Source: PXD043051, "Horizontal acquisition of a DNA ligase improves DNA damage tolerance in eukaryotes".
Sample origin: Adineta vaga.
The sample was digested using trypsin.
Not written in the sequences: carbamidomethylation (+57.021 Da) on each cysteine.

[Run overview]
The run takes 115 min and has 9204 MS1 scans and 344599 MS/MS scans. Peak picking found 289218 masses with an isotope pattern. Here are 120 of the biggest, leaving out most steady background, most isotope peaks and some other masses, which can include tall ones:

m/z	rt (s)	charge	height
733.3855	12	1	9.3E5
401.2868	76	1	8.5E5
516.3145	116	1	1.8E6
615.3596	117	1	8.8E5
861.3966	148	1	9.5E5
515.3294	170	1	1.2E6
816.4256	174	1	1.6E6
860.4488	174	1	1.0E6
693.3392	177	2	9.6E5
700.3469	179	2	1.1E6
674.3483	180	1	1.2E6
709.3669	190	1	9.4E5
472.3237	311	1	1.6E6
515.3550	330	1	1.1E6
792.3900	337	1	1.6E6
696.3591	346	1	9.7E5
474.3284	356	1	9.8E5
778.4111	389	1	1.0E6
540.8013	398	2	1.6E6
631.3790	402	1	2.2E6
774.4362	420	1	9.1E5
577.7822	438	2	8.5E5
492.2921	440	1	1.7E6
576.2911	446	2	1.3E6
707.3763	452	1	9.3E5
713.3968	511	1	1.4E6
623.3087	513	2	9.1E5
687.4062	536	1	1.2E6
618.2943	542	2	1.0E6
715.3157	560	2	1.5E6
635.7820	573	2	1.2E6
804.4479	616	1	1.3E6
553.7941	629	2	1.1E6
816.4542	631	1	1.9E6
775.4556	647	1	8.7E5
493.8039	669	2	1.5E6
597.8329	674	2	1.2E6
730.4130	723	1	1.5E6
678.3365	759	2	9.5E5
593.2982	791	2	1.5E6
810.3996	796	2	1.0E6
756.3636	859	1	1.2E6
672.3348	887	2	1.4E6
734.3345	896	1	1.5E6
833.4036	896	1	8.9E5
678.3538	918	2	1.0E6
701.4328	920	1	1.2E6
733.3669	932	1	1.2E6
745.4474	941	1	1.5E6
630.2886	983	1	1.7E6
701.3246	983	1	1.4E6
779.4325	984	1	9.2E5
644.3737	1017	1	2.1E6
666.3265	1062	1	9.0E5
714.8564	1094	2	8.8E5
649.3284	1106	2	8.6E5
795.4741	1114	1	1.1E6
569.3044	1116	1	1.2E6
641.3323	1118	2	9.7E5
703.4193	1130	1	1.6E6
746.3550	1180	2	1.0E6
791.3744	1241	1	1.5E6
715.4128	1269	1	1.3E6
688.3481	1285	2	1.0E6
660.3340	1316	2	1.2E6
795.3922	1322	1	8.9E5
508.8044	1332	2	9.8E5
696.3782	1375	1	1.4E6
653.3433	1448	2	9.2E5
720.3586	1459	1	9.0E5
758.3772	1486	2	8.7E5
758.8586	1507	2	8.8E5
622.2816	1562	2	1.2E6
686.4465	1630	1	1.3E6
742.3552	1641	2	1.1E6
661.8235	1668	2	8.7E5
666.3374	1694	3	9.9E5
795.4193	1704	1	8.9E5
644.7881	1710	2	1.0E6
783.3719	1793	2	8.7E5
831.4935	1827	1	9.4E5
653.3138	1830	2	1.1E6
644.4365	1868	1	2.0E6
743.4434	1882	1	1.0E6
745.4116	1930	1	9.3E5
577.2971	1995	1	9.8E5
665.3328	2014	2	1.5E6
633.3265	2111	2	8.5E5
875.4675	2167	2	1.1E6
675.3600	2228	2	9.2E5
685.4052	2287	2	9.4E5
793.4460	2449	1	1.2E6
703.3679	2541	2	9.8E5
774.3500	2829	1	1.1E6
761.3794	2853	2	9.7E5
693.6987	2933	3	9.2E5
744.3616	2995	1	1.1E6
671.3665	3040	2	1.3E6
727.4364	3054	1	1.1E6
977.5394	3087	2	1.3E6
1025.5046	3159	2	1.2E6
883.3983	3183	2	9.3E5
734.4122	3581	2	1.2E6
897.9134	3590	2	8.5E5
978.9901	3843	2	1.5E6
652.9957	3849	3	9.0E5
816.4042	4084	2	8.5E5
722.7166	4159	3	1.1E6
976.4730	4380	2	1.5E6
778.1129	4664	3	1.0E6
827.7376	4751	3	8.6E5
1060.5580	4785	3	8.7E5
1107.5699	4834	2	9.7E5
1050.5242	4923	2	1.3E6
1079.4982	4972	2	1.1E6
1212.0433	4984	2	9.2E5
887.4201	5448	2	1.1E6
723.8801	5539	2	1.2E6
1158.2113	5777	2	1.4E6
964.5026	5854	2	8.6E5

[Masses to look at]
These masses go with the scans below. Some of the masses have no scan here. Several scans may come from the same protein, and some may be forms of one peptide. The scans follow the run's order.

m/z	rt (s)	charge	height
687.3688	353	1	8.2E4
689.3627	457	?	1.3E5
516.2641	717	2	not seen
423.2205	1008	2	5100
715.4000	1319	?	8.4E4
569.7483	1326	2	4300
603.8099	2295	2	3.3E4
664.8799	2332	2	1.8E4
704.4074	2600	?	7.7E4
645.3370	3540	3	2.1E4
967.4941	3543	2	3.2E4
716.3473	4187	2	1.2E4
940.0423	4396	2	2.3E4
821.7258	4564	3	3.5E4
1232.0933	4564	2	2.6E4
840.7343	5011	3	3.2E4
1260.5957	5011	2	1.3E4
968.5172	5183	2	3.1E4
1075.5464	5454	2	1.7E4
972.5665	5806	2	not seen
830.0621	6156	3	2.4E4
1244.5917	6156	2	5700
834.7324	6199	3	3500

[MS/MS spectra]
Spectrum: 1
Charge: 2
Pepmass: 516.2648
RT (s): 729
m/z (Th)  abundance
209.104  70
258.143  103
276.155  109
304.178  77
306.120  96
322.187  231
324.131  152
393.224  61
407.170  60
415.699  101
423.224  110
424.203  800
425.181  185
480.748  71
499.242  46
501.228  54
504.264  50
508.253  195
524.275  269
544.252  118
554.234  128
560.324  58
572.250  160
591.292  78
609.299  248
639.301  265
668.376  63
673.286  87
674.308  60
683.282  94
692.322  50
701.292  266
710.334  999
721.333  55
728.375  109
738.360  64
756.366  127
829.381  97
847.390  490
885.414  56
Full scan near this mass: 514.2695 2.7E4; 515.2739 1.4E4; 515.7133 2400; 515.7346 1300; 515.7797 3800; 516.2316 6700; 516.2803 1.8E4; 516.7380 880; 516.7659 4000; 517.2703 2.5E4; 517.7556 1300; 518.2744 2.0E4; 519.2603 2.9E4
Candidates:
  AIHADTFEK (confident, 99%)
Fragment ions: y2 +EK 276.155, y3 +F 423.224, y4 +T 524.275, y5 +D 639.301, y6 +A 710.334, y7 +H 847.390, y7++ 424.203, y8++ +I 480.748, b3 +AIH 322.187, b4 +A 393.224, b5 +D 508.253, b6 +T 609.299, b7 +F 756.366, b8 +E 885.414, y2-H2O 258.143, y6-H2O 692.322, y7-H2O 829.381, b3-H2O 304.178, b6-H2O 591.292, b7-H2O 738.360, a7 728.375, internal HA 209.104, internal HAD 324.131, internal HADT 425.181

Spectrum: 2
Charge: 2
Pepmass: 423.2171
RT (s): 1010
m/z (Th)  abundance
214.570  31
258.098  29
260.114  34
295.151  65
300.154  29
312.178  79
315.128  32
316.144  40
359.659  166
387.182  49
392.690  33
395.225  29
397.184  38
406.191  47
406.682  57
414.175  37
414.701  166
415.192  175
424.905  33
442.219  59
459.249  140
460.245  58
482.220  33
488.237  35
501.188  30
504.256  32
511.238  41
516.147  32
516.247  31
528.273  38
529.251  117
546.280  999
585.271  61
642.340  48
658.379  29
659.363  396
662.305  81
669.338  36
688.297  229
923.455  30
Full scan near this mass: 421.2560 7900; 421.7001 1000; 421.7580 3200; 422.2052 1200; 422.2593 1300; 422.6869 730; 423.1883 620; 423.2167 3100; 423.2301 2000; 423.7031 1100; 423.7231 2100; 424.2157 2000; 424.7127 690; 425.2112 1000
Candidates:
  DAISFHR (fairly confident, 95%)
Fragment ions: y2 +HR 312.178, y3 +F 459.249, y4 +S 546.280, y5 +I 659.363, b3 +DAI 300.154, b4 +S 387.182, y2-NH3 295.151, y3-NH3 442.219, y4-H2O 528.273, y4-NH3 529.251, y5-NH3 642.340, b5-H2O 516.247, precursor-NH3++ 414.701

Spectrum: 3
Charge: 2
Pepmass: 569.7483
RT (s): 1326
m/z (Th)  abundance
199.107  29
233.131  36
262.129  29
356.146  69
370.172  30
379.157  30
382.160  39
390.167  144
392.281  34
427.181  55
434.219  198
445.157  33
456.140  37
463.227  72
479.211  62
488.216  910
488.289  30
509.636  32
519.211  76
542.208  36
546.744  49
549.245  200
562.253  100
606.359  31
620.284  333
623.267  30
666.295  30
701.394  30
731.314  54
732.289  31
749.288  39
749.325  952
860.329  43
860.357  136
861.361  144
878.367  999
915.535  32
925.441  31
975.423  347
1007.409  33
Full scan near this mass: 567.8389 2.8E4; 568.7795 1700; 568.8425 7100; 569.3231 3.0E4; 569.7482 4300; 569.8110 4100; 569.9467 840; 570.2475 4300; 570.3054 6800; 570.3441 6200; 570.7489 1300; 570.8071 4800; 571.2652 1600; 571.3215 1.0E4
Candidates:
  YPEEADVCR (confident, 99%)
Fragment ions: y3 +VCR 434.219, y4 +D 549.245, y5 +A 620.284, y6 +E 749.325, y7 +E 878.367, y8 +P 975.423, y8++ 488.216, b3 +YPE 390.167, b4 +E 519.211, y6-H2O 731.314, y7-H2O 860.357, y8-H2O++ 479.211, a2 233.131, internal PEE 356.146, internal PEEA 427.181, internal EEAD 445.157, internal PEEAD 542.208, y7-H2O 13C 861.361

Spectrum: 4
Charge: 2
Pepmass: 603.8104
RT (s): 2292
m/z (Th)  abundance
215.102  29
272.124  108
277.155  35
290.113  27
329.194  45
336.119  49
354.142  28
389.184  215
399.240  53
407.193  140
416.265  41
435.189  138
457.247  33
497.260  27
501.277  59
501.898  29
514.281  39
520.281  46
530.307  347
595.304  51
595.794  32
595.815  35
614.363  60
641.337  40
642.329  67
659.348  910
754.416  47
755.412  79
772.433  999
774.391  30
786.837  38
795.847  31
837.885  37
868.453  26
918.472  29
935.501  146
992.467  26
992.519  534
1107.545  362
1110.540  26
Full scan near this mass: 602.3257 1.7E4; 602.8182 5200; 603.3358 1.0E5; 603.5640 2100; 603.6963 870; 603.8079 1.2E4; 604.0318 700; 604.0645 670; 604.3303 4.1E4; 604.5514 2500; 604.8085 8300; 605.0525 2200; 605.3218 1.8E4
Candidates:
  VDGYLENQLR (confident, 99%)
Fragment ions: y3 +QLR 416.265, y4 +N 530.307, y5 +E 659.348, y6 +L 772.433, y7 +Y 935.501, y8 +G 992.519, y9 +D 1107.545, b2 +VD 215.102, b3 +G 272.124, b4 +Y 435.189, y3-NH3 399.240, y5-H2O 641.337, y5-NH3 642.329, y6-H2O 754.416, y6-NH3 755.412, y7-NH3 918.472, a4 407.193, precursor-NH3++ 595.304, internal YL 277.155, internal DGY 336.119

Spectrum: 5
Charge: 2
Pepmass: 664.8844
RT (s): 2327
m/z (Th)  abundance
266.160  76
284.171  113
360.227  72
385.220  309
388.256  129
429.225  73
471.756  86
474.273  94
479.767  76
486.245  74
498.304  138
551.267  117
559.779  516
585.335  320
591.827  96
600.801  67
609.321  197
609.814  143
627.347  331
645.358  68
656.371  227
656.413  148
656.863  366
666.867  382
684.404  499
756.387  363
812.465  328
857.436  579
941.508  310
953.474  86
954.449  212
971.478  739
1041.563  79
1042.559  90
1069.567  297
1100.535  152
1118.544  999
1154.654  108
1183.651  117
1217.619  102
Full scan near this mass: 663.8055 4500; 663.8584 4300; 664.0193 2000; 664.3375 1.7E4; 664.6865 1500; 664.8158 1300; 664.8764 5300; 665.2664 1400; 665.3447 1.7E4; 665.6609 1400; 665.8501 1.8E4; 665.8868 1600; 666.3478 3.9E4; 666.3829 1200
Candidates: unidentified

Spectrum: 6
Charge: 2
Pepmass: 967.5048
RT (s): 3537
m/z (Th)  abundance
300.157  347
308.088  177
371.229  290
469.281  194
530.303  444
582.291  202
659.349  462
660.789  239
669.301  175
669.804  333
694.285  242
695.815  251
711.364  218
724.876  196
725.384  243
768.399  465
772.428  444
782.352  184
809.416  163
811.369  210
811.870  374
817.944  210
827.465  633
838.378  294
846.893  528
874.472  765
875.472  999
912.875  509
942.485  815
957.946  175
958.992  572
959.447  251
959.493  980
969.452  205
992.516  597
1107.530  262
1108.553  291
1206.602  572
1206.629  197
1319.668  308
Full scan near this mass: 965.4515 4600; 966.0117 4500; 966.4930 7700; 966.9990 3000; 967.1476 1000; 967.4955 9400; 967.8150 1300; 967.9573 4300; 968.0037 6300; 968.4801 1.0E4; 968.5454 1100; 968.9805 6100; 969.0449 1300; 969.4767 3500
Compared with scan 4, this peptide measures about 727.39 Da heavier. Shared peaks include that scan's y4, y5, y6, y8 and y9. Shifted by that mass: scan 4's b2 to 942.485 (b9 here).
Candidates:
  ADLVSNKVDGYLENQLR (confident, 99%)
Fragment ions: y4 530.303, y5 +E 659.349, y6 +L 772.428, y8 +GY 992.516, y9 +D 1107.530, y10 +V 1206.602, y12++ +NK 724.876, y13++ +S 768.399, y14++ +V 817.944, y15++ +L 874.472, b3 +ADL 300.157, b8 827.465, b9 +D 942.485, y14-NH3++ 809.416, b6-H2O 582.291, b7-NH3 711.364, precursor-NH3++ 958.992, precursor-NH3++ 13C 959.493

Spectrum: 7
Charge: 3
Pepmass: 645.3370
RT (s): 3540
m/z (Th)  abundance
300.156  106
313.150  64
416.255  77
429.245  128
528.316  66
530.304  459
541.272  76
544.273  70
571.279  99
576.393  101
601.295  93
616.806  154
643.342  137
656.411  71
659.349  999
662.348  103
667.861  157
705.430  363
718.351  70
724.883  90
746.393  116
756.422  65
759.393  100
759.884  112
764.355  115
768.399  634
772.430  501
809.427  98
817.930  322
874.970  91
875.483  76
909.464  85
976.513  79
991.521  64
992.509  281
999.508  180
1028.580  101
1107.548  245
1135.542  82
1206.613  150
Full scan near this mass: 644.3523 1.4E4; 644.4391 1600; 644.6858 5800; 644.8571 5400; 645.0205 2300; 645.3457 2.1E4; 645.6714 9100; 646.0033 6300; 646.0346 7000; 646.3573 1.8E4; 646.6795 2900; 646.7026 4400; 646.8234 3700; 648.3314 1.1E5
The same neutral mass as scan 6, at another charge and at about the same time. Shared peaks include scan 6's y5, y6, y8, y9, y10, y12++, y13++ and y14++.
Candidates:
  ADLVSNKVDGYLENQLR (confident, 99%)
Fragment ions: y3 +QLR 416.255, y4 +N 530.304, y5 +E 659.349, y6 +L 772.430, y8 +GY 992.509, y9 +D 1107.548, y10 +V 1206.613, y11++ +K 667.861, y12++ +N 724.883, y13++ +S 768.399, y14++ +V 817.930, b3 +ADL 300.156, b10 999.508, b14++ 759.884, y13-H2O++ 759.393, y14-NH3++ 809.427, internal VSNK 429.245

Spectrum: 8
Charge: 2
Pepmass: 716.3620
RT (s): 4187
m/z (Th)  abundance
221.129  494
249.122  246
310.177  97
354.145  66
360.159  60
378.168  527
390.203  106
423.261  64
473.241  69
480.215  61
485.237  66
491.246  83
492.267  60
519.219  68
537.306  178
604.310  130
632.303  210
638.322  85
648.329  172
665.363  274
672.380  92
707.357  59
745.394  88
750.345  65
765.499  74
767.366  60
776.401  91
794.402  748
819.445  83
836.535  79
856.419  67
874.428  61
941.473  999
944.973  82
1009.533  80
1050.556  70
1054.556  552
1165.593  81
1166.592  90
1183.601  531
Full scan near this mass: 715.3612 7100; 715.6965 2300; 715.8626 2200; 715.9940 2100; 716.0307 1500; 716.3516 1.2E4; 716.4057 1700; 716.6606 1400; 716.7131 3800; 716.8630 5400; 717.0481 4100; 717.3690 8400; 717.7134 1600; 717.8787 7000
Candidates:
  TFELFEQNLYK (confident, 99%)
Fragment ions: y2 +YK 310.177, y3 +L 423.261, y4 +N 537.306, y5 +Q 665.363, y6 +E 794.402, y7 +F 941.473, y8 +L 1054.556, y9 +E 1183.601, b2 +TF 249.122, b3 +E 378.168, b4 +L 491.246, b5 +F 638.322, b6 +E 767.366, y5-NH3 648.329, y6-H2O 776.401, y9-H2O 1165.593, y9-NH3 1166.592, b3-H2O 360.159, b4-H2O 473.241, a2 221.129, precursor-H2O++ 707.357, internal FEL 390.203, internal EQNL 485.237, internal FEQN 519.219

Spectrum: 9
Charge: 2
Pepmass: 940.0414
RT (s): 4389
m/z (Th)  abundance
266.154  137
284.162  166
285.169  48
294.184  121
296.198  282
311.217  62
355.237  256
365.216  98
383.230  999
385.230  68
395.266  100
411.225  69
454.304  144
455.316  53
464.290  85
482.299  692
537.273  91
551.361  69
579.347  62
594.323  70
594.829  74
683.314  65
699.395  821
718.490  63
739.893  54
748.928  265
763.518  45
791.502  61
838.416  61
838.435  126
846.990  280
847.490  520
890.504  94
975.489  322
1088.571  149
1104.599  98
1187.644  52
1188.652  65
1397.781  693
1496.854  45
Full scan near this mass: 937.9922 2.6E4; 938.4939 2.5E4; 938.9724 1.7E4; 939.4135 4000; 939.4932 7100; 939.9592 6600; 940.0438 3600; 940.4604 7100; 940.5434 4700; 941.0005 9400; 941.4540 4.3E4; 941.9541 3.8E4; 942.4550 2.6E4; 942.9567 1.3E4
Candidates:
  LSPVVPVVIHSTLQDFK (fairly confident, 90%)
Fragment ions: y2 +FK 294.184, y4 +QD 537.273, y7 +STL 838.435, y8 +H 975.489, y9 +I 1088.571, y10 +V 1187.644, y10++ 594.323, b8 791.502, y10++ 13C 594.829, y10 13C 1188.652

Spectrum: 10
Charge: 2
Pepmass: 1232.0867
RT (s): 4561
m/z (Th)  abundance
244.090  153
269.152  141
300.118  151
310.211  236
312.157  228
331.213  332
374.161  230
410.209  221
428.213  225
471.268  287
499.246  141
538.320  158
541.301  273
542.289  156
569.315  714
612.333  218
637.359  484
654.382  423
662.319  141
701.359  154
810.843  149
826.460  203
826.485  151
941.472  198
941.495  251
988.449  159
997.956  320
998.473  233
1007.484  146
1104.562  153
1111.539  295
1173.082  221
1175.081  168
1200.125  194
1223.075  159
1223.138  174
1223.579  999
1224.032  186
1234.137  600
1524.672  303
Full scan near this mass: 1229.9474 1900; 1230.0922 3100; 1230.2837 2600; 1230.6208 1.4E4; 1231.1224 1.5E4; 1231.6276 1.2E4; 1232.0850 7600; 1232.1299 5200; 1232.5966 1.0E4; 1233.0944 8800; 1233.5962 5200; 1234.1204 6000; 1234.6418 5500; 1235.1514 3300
Candidates: none found

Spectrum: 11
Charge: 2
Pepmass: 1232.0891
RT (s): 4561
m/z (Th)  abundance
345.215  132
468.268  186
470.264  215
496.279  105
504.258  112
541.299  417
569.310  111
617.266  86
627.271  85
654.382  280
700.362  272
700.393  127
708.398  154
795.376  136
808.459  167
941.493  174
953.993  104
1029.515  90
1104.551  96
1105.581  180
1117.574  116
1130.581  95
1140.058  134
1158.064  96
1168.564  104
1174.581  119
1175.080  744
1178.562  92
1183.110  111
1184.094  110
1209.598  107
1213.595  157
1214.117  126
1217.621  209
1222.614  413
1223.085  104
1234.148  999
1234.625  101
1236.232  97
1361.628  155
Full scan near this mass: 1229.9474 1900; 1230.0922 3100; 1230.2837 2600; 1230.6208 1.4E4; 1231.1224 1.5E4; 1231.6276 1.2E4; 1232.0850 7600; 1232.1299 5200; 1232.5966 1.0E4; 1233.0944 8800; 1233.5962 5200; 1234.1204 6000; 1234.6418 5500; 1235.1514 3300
Candidates: unassigned

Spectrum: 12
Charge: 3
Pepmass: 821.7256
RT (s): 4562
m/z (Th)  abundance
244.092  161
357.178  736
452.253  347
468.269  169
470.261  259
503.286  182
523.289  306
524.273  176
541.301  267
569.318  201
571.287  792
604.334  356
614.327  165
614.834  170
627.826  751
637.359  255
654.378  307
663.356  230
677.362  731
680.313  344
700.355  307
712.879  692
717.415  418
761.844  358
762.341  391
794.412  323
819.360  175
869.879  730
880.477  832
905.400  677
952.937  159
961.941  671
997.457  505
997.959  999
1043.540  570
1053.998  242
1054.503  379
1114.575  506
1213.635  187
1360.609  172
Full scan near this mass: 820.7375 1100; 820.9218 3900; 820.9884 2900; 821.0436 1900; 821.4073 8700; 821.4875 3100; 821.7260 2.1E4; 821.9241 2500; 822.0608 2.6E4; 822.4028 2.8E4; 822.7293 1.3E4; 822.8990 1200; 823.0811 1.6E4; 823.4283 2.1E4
Candidates:
  ENLLALATDYPDSCTVMTHVGR (confident, 98%)
Fragment ions: y4 468.269, y5 +T 569.318, y6 +M 700.355, y12++ 680.313, y13++ +Y 761.844, y14++ +D 819.360, y15++ +T 869.879, y16++ +A 905.400, y17++ +L 961.941, y18++ +A 997.457, y19++ +L 1053.998, b2 +EN 244.092, b3 +L 357.178, b4 +L 470.261, b5 +A 541.301, b6 +L 654.378, y17-H2O++ 952.937, b4-H2O 452.253, b5-H2O 523.289, b5-NH3 524.273, b6-NH3 637.359, y13++ 13C 762.341, y18++ 13C 997.959, y19++ 13C 1054.503

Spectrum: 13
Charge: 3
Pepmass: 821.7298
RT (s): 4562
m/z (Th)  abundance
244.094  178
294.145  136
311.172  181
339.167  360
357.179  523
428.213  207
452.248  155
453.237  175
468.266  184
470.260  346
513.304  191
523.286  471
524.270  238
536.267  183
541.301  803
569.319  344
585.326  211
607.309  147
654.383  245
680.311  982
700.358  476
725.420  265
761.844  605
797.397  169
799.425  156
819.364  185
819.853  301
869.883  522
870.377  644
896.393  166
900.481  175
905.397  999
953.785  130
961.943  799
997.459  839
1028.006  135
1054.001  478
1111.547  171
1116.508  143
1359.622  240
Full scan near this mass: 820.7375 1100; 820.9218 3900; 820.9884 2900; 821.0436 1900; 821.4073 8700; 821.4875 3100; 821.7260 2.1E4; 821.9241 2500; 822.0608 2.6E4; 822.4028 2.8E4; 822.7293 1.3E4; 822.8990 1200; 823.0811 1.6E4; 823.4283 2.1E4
Candidates: none found

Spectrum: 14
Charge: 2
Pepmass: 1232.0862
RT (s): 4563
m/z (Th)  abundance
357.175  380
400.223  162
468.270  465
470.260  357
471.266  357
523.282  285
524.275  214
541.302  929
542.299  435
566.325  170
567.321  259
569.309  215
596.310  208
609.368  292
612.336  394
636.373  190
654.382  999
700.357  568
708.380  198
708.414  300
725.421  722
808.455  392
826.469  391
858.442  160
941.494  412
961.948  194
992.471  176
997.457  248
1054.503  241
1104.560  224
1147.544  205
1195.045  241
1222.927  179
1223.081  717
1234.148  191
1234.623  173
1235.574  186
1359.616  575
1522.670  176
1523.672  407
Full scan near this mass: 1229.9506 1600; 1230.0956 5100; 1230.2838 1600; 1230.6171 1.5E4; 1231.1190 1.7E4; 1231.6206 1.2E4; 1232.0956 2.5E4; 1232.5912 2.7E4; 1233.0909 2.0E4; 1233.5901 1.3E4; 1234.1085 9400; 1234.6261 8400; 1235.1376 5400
Same neutral mass as scan 12, in a different charge state and at about the same time. Shared peaks include scan 12's b4, b5, b6, y4, y5, y6, y17++ and y18++.
Candidates:
  ENLLALATDYPDSCTVMTHVGR (confident, 98%)
Fragment ions: y4 468.270, y5 +T 569.309, y6 +M 700.357, y10 1147.544, y12 +PD 1359.616, y13 +Y 1522.670, y17++ 961.948, y18++ +A 997.457, b3 +ENL 357.175, b4 +L 470.260, b5 +A 541.302, b6 +L 654.382, b7 +A 725.421, b8 +T 826.469, b9 +D 941.494, b10 +Y 1104.560, b5-H2O 523.282, b5-NH3 524.275, b6-H2O 636.373, b8-H2O 808.455, precursor-H2O++ 1223.081

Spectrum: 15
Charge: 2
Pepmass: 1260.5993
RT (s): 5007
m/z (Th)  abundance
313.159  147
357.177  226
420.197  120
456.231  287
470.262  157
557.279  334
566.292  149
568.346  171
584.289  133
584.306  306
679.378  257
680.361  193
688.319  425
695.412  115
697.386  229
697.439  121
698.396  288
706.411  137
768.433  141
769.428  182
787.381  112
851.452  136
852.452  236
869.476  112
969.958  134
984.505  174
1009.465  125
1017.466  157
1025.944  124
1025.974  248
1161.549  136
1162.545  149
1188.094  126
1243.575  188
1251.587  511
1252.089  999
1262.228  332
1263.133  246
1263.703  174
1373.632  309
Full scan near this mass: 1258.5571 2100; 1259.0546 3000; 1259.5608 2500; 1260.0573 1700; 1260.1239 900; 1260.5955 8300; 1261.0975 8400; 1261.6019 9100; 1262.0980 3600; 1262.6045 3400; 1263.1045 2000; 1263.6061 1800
Candidates:
  ENLLVLAN[+0.9840]DYPDICTVMTHSGR as its M+1 isotope (leaning, 80%)
  ENLLVLANDYPDICTVMTHSGR as its M+2 isotope (doubtful, 10%)
Deamidation and a 13C precursor both add about 1 Da.
Fragment ions under the best match: y4 456.231, y5 +T 557.279, y6 +M 688.319, y7 +V 787.381, y10 +ICT 1161.549, y12 +PD 1373.632, b3 +ENL 357.177, b4 +L 470.262, b8-NH3 851.452, precursor-NH3++ 1251.587, b8-NH3 13C 852.452, y10 13C 1162.545, precursor-NH3++ 13C 1252.089

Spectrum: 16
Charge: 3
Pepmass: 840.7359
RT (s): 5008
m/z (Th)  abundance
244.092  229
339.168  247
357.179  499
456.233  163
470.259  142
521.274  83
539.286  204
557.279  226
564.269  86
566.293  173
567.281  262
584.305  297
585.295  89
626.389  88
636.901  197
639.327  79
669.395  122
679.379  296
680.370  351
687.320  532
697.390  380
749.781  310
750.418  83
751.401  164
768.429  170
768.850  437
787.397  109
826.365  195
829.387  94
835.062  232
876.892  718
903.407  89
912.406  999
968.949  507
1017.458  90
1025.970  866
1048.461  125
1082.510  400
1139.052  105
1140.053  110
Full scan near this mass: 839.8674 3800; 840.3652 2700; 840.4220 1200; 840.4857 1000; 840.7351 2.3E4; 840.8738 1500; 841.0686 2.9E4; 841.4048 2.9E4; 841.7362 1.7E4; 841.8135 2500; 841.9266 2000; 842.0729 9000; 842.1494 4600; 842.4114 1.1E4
Candidates:
  ENLLVLAN[+0.9840]DYPDICTVMTHSGR as its M+1 isotope (leaning, 80%)
  ENLLVLANDYPDICTVMTHSGR as its M+2 isotope (doubtful, 10%)
Deamidation and a 13C precursor both add about 1 Da.
Fragment ions under the best match: y4 456.233, y5 +T 557.279, y7 +VM 787.397, y9 +CT 1048.461, y12++ +PDI 687.320, y13++ +Y 768.850, y14++ +D 826.365, b2 +EN 244.092, b3 +L 357.179, b4 +L 470.259, b3-H2O 339.168

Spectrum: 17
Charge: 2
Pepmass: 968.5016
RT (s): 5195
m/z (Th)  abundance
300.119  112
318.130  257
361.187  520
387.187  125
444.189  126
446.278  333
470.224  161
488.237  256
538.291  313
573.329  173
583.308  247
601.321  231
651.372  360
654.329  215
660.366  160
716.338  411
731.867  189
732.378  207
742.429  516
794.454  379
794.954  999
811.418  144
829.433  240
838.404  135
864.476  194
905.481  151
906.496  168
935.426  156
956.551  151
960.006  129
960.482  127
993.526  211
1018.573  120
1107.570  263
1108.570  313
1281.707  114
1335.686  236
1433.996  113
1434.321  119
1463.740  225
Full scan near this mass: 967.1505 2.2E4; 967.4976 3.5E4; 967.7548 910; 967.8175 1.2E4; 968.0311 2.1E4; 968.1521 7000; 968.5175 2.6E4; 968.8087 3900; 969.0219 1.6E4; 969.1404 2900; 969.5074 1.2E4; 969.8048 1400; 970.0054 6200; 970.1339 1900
Candidates:
  GLSETLDINENVLDYIK (confident, 99%)
Fragment ions: y4 538.291, y5 +L 651.372, y7 +NV 864.476, y8 +E 993.526, y9 +N 1107.570, y11 +DI 1335.686, b4 387.187, b5 +T 488.237, b6 +L 601.321, b7 +D 716.338, b8 +I 829.433, b5-H2O 470.224, b6-H2O 583.308, b8-H2O 811.418, a6 573.329, internal SET-H2O 300.119, internal SET 318.130, y9 13C 1108.570

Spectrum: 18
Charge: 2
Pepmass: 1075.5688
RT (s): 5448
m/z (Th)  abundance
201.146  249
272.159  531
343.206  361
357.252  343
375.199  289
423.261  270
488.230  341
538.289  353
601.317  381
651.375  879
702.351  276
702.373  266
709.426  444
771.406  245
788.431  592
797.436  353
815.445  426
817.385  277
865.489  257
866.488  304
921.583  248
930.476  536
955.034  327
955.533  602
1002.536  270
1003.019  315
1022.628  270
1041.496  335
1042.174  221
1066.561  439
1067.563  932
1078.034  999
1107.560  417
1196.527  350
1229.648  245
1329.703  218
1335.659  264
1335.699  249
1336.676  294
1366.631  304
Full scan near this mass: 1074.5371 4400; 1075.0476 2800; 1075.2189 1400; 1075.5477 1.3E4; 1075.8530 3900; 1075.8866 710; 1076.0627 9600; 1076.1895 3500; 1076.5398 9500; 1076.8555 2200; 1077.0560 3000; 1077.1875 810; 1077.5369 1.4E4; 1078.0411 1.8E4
Compared with scan 17, the neutral mass is about 214.13 Da heavier. Recurring here: that scan's y4, y5, y9 and y11. Moved by the same mass: scan 17's b4 to 601.317 (b6 here), b5 to 702.373 (b7 here), b6 to 815.445 (b8 here), b7 to 930.476 (b9 here).
Candidates:
  LTGLSETLDINENVLDYIK (confident, 99%)
Fragment ions: y3 +YIK 423.261, y4 +D 538.289, y5 +L 651.375, y9 1107.560, y11 +DI 1335.699, b3 +LTG 272.159, b6 +LSE 601.317, b7 +T 702.373, b8 +L 815.445, b9 +D 930.476, b8-H2O 797.436, precursor-H2O++ 1066.561

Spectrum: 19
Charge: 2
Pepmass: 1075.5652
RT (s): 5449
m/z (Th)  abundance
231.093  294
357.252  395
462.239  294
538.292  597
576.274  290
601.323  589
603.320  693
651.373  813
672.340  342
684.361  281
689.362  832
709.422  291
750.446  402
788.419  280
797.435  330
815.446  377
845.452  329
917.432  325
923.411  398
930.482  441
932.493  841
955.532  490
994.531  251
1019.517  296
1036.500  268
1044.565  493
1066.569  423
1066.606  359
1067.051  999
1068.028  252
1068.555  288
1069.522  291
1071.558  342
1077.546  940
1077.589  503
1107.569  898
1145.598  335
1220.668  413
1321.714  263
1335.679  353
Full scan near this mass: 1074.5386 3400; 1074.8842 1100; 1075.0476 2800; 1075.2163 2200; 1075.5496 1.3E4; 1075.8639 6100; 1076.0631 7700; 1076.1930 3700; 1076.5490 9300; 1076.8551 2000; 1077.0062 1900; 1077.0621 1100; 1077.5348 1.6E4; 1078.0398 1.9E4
Same precursor as scan 18 and at about the same time. Shared peaks include that scan's b6, b8, b9, y4, y5, y9 and y11.
Candidates:
  LTGLSETLDINENVLDYIK (fairly confident, 90%)
Fragment ions: y4 538.292, y5 +L 651.373, y6 +V 750.446, y9 +NEN 1107.569, y10 +I 1220.668, y11 +D 1335.679, b6 601.323, b8 +TL 815.446, b9 +D 930.482, b7-H2O 684.361, b8-H2O 797.435, precursor-H2O++ 1066.569, precursor-NH3++ 1067.051

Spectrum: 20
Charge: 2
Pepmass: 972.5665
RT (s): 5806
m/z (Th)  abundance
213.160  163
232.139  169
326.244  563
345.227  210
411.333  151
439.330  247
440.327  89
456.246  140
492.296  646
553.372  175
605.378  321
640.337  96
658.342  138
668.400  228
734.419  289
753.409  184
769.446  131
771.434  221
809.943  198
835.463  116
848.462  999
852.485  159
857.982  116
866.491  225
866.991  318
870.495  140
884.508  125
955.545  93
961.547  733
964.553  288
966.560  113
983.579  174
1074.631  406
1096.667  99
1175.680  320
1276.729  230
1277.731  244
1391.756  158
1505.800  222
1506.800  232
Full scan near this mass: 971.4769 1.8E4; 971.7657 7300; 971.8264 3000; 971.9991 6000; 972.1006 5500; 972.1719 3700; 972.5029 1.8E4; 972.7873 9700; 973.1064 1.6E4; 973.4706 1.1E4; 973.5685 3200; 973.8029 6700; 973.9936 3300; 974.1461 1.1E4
Candidates:
  LVLLNDVTLINEIFIGR as its M+2 isotope (leaning, 80%)
  LVLLN[+0.9840]DVTLINEIFIGR as its M+1 isotope (doubtful, 10%)
Deamidation and a 13C precursor both add about 1 Da.
Fragment ions under the best match: y2 +GR 232.139, y3 +I 345.227, y4 +F 492.296, y5 +I 605.378, y6 +E 734.419, y7 +N 848.462, y8 +I 961.547, y9 +L 1074.631, y10 +T 1175.680, b2 +LV 213.160, b3 +L 326.244, b4 +L 439.330, b5 +N 553.372, b6 +D 668.400, a4 411.333, internal LLND 456.246

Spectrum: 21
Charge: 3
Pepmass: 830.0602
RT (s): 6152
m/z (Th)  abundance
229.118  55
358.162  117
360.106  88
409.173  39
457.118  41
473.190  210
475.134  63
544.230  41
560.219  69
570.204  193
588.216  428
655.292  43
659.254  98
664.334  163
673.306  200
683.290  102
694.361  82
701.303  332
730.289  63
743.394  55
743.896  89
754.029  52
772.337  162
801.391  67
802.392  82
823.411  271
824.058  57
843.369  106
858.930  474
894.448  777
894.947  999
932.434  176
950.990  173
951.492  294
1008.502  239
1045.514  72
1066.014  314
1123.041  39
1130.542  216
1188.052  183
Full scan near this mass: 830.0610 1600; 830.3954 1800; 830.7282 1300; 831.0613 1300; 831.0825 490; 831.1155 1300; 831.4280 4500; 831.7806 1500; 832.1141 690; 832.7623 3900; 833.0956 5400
Candidates:
  LDEDDIAACVLDIIMHGSEMLK (confident, 99%)
Fragment ions: y6 664.334, y7 +H 801.391, y8 +M 932.434, y9 +I 1045.514, y13++ 743.394, y14++ +C 823.411, y15++ +A 858.930, y16++ +A 894.448, y17++ +I 950.990, y18++ +D 1008.502, y19++ +D 1066.014, y20++ +E 1130.542, y20+++ 754.029, y21++ +D 1188.052, b2 +LD 229.118, b3 +E 358.162, b4 +D 473.190, b5 +D 588.216, b6 +I 701.303, b7 +A 772.337, b8 +A 843.369, b5-H2O 570.204, b6-H2O 683.290, a5 560.219, a6 673.306, precursor-H2O+++ 824.058, internal DED 360.106, internal DEDD 475.134, y13++ 13C 743.896, y16++ 13C 894.947, y17++ 13C 951.492

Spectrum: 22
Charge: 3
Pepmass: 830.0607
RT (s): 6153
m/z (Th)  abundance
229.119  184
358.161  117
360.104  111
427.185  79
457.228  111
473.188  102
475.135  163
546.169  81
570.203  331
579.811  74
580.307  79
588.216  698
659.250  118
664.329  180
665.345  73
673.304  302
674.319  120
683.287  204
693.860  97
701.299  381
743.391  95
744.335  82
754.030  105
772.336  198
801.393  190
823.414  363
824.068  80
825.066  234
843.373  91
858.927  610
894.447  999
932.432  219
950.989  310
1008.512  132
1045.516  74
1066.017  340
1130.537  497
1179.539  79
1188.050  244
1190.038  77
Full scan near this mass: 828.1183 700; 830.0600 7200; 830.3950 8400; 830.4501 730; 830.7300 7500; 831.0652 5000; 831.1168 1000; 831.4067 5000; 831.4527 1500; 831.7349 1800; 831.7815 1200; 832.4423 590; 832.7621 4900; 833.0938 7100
The same precursor as scan 21 and at about the same time. The peaks in common include scan 21's y15++, y16++, y17++, y18++, y19++, y20++, y20+++ and y21++.
Candidates:
  LDEDDIAACVLDIIMHGSEMLK (confident, 99%)
Fragment ions: y6 664.329, y7 +H 801.393, y8 +M 932.432, y9 +I 1045.516, y12++ +LDI 693.860, y13++ +V 743.391, y14++ +C 823.414, y15++ +A 858.927, y16++ +A 894.447, y17++ +I 950.989, y18++ +D 1008.512, y19++ +D 1066.017, y20++ +E 1130.537, y20+++ 754.030, y21++ +D 1188.050, b2 +LD 229.119, b3 +E 358.161, b4 +D 473.188, b5 +D 588.216, b6 +I 701.299, b7 +A 772.336, b8 +A 843.373, y21-NH3++ 1179.539, b5-H2O 570.203, b6-H2O 683.287, a6 673.304, precursor-H2O+++ 824.068, internal DED 360.104

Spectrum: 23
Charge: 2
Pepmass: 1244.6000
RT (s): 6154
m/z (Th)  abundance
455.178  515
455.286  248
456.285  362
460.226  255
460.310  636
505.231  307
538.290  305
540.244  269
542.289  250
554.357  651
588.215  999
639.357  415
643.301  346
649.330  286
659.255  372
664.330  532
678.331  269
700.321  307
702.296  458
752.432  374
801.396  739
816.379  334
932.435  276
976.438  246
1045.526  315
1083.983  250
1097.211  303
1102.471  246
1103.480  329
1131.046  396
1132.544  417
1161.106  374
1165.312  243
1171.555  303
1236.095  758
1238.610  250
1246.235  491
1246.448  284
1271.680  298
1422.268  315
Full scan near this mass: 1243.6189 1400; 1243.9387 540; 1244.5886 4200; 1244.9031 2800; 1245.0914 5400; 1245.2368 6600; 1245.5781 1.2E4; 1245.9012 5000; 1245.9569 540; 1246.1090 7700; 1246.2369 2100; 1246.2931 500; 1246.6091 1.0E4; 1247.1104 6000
The same neutral mass as scan 22, at another charge and at about the same time. Recurring here: that scan's b5, y6, y7, y8 and y9.
Candidates:
  LDEDDIAACVLDIIMHGSEMLK (fairly confident, 90%)
Fragment ions: y6 664.330, y7 +H 801.396, y8 +M 932.435, y9 +I 1045.526, b5 588.215, b10 1102.471, b21++ 1171.555, b4-H2O 455.178, precursor-NH3++ 1236.095, internal LDII 455.286, b10 13C 1103.480

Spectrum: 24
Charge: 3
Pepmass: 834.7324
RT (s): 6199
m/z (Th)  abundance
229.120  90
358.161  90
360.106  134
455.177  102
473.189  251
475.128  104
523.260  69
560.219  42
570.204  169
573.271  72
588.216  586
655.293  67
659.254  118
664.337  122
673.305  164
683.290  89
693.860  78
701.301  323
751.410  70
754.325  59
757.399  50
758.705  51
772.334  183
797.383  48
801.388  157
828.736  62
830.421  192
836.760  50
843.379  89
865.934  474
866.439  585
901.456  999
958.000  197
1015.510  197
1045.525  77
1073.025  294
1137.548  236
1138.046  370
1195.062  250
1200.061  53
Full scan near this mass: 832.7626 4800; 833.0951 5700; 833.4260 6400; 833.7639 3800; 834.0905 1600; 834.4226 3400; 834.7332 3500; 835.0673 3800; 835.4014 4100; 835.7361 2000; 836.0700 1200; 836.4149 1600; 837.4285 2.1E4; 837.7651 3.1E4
Candidates:
  LDEDDIAACILDIIMHGSEMLK (confident, 99%)
Fragment ions: y6 664.337, y7 +H 801.388, y9 +IM 1045.525, y9++ 523.260, y12++ +LDI 693.860, y14++ +CI 830.421, y15++ +A 865.934, y16++ +A 901.456, y17++ +I 958.000, y18++ +D 1015.510, y19++ +D 1073.025, y20++ +E 1137.548, y20+++ 758.705, y21++ +D 1195.062, b2 +LD 229.120, b3 +E 358.161, b4 +D 473.189, b5 +D 588.216, b6 +I 701.301, b7 +A 772.334, b8 +A 843.379, b4-H2O 455.177, b5-H2O 570.204, b6-H2O 683.290, b7-H2O 754.325, a5 560.219, a6 673.305, precursor-H2O+++ 828.736, internal DED 360.106, y15++ 13C 866.439, y20++ 13C 1138.046

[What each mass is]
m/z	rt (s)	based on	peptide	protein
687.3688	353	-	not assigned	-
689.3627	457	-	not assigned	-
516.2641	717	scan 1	AIHADTFEK	Cytochrome P450 (A0A814B907)
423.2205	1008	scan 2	DAISFHR	Cytochrome P450 (A0A814B907)
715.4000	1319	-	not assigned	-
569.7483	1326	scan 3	YPEEADVCR	a variant or close relative of Cytochrome P450 (A0A814B907)
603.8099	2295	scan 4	VDGYLENQLR	Cytochrome P450 (A0A814B907)
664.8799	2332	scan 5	not assigned	-
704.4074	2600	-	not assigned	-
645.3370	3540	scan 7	ADLVSNKVDGYLENQLR	Cytochrome P450 (A0A814B907)
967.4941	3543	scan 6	ADLVSNKVDGYLENQLR	Cytochrome P450 (A0A814B907)
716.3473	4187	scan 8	TFELFEQNLYK	Cytochrome P450 (A0A814B907) (or a close relative)
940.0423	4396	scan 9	LSPVVPVVIHSTLQDFK	Cytochrome P450 (A0A814B907)
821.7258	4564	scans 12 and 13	ENLLALATDYPDSCTVMTHVGR	a variant or close relative of Cytochrome P450 (A0A814B907)
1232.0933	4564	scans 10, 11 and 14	ENLLALATDYPDSCTVMTHVGR	a variant or close relative of Cytochrome P450 (A0A814B907)
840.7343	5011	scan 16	ENLLVLAN[+0.9840]DYPDICTVMTHSGR as its M+1 isotope (uncertain)	Cytochrome P450 (A0A814B907)
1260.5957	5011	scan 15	ENLLVLAN[+0.9840]DYPDICTVMTHSGR as its M+1 isotope (uncertain)	Cytochrome P450 (A0A814B907)
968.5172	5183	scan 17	GLSETLDINENVLDYIK	Cytochrome P450 (A0A814B907)
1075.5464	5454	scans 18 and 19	LTGLSETLDINENVLDYIK	Cytochrome P450 (A0A814B907)
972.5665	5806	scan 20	LVLLNDVTLINEIFIGR as its M+2 isotope (uncertain)	Cytochrome P450 (A0A814B907)
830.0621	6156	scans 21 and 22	LDEDDIAACVLDIIMHGSEMLK	a variant or close relative of Cytochrome P450 (A0A814B907)
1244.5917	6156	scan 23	LDEDDIAACVLDIIMHGSEMLK	a variant or close relative of Cytochrome P450 (A0A814B907)
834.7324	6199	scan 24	LDEDDIAACILDIIMHGSEMLK	a variant or close relative of Cytochrome P450 (A0A814B907)

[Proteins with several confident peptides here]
- Scans 1, 2, 3, 4, 6, 7, 8, 9, 12, 14, 15, 16, 17, 18, 19, 20, 21, 22, 23 and 24: 14 peptides of Cytochrome P450 (EDS130_LOCUS10941, A0A814B907, Adineta ricciae) or of its close relatives.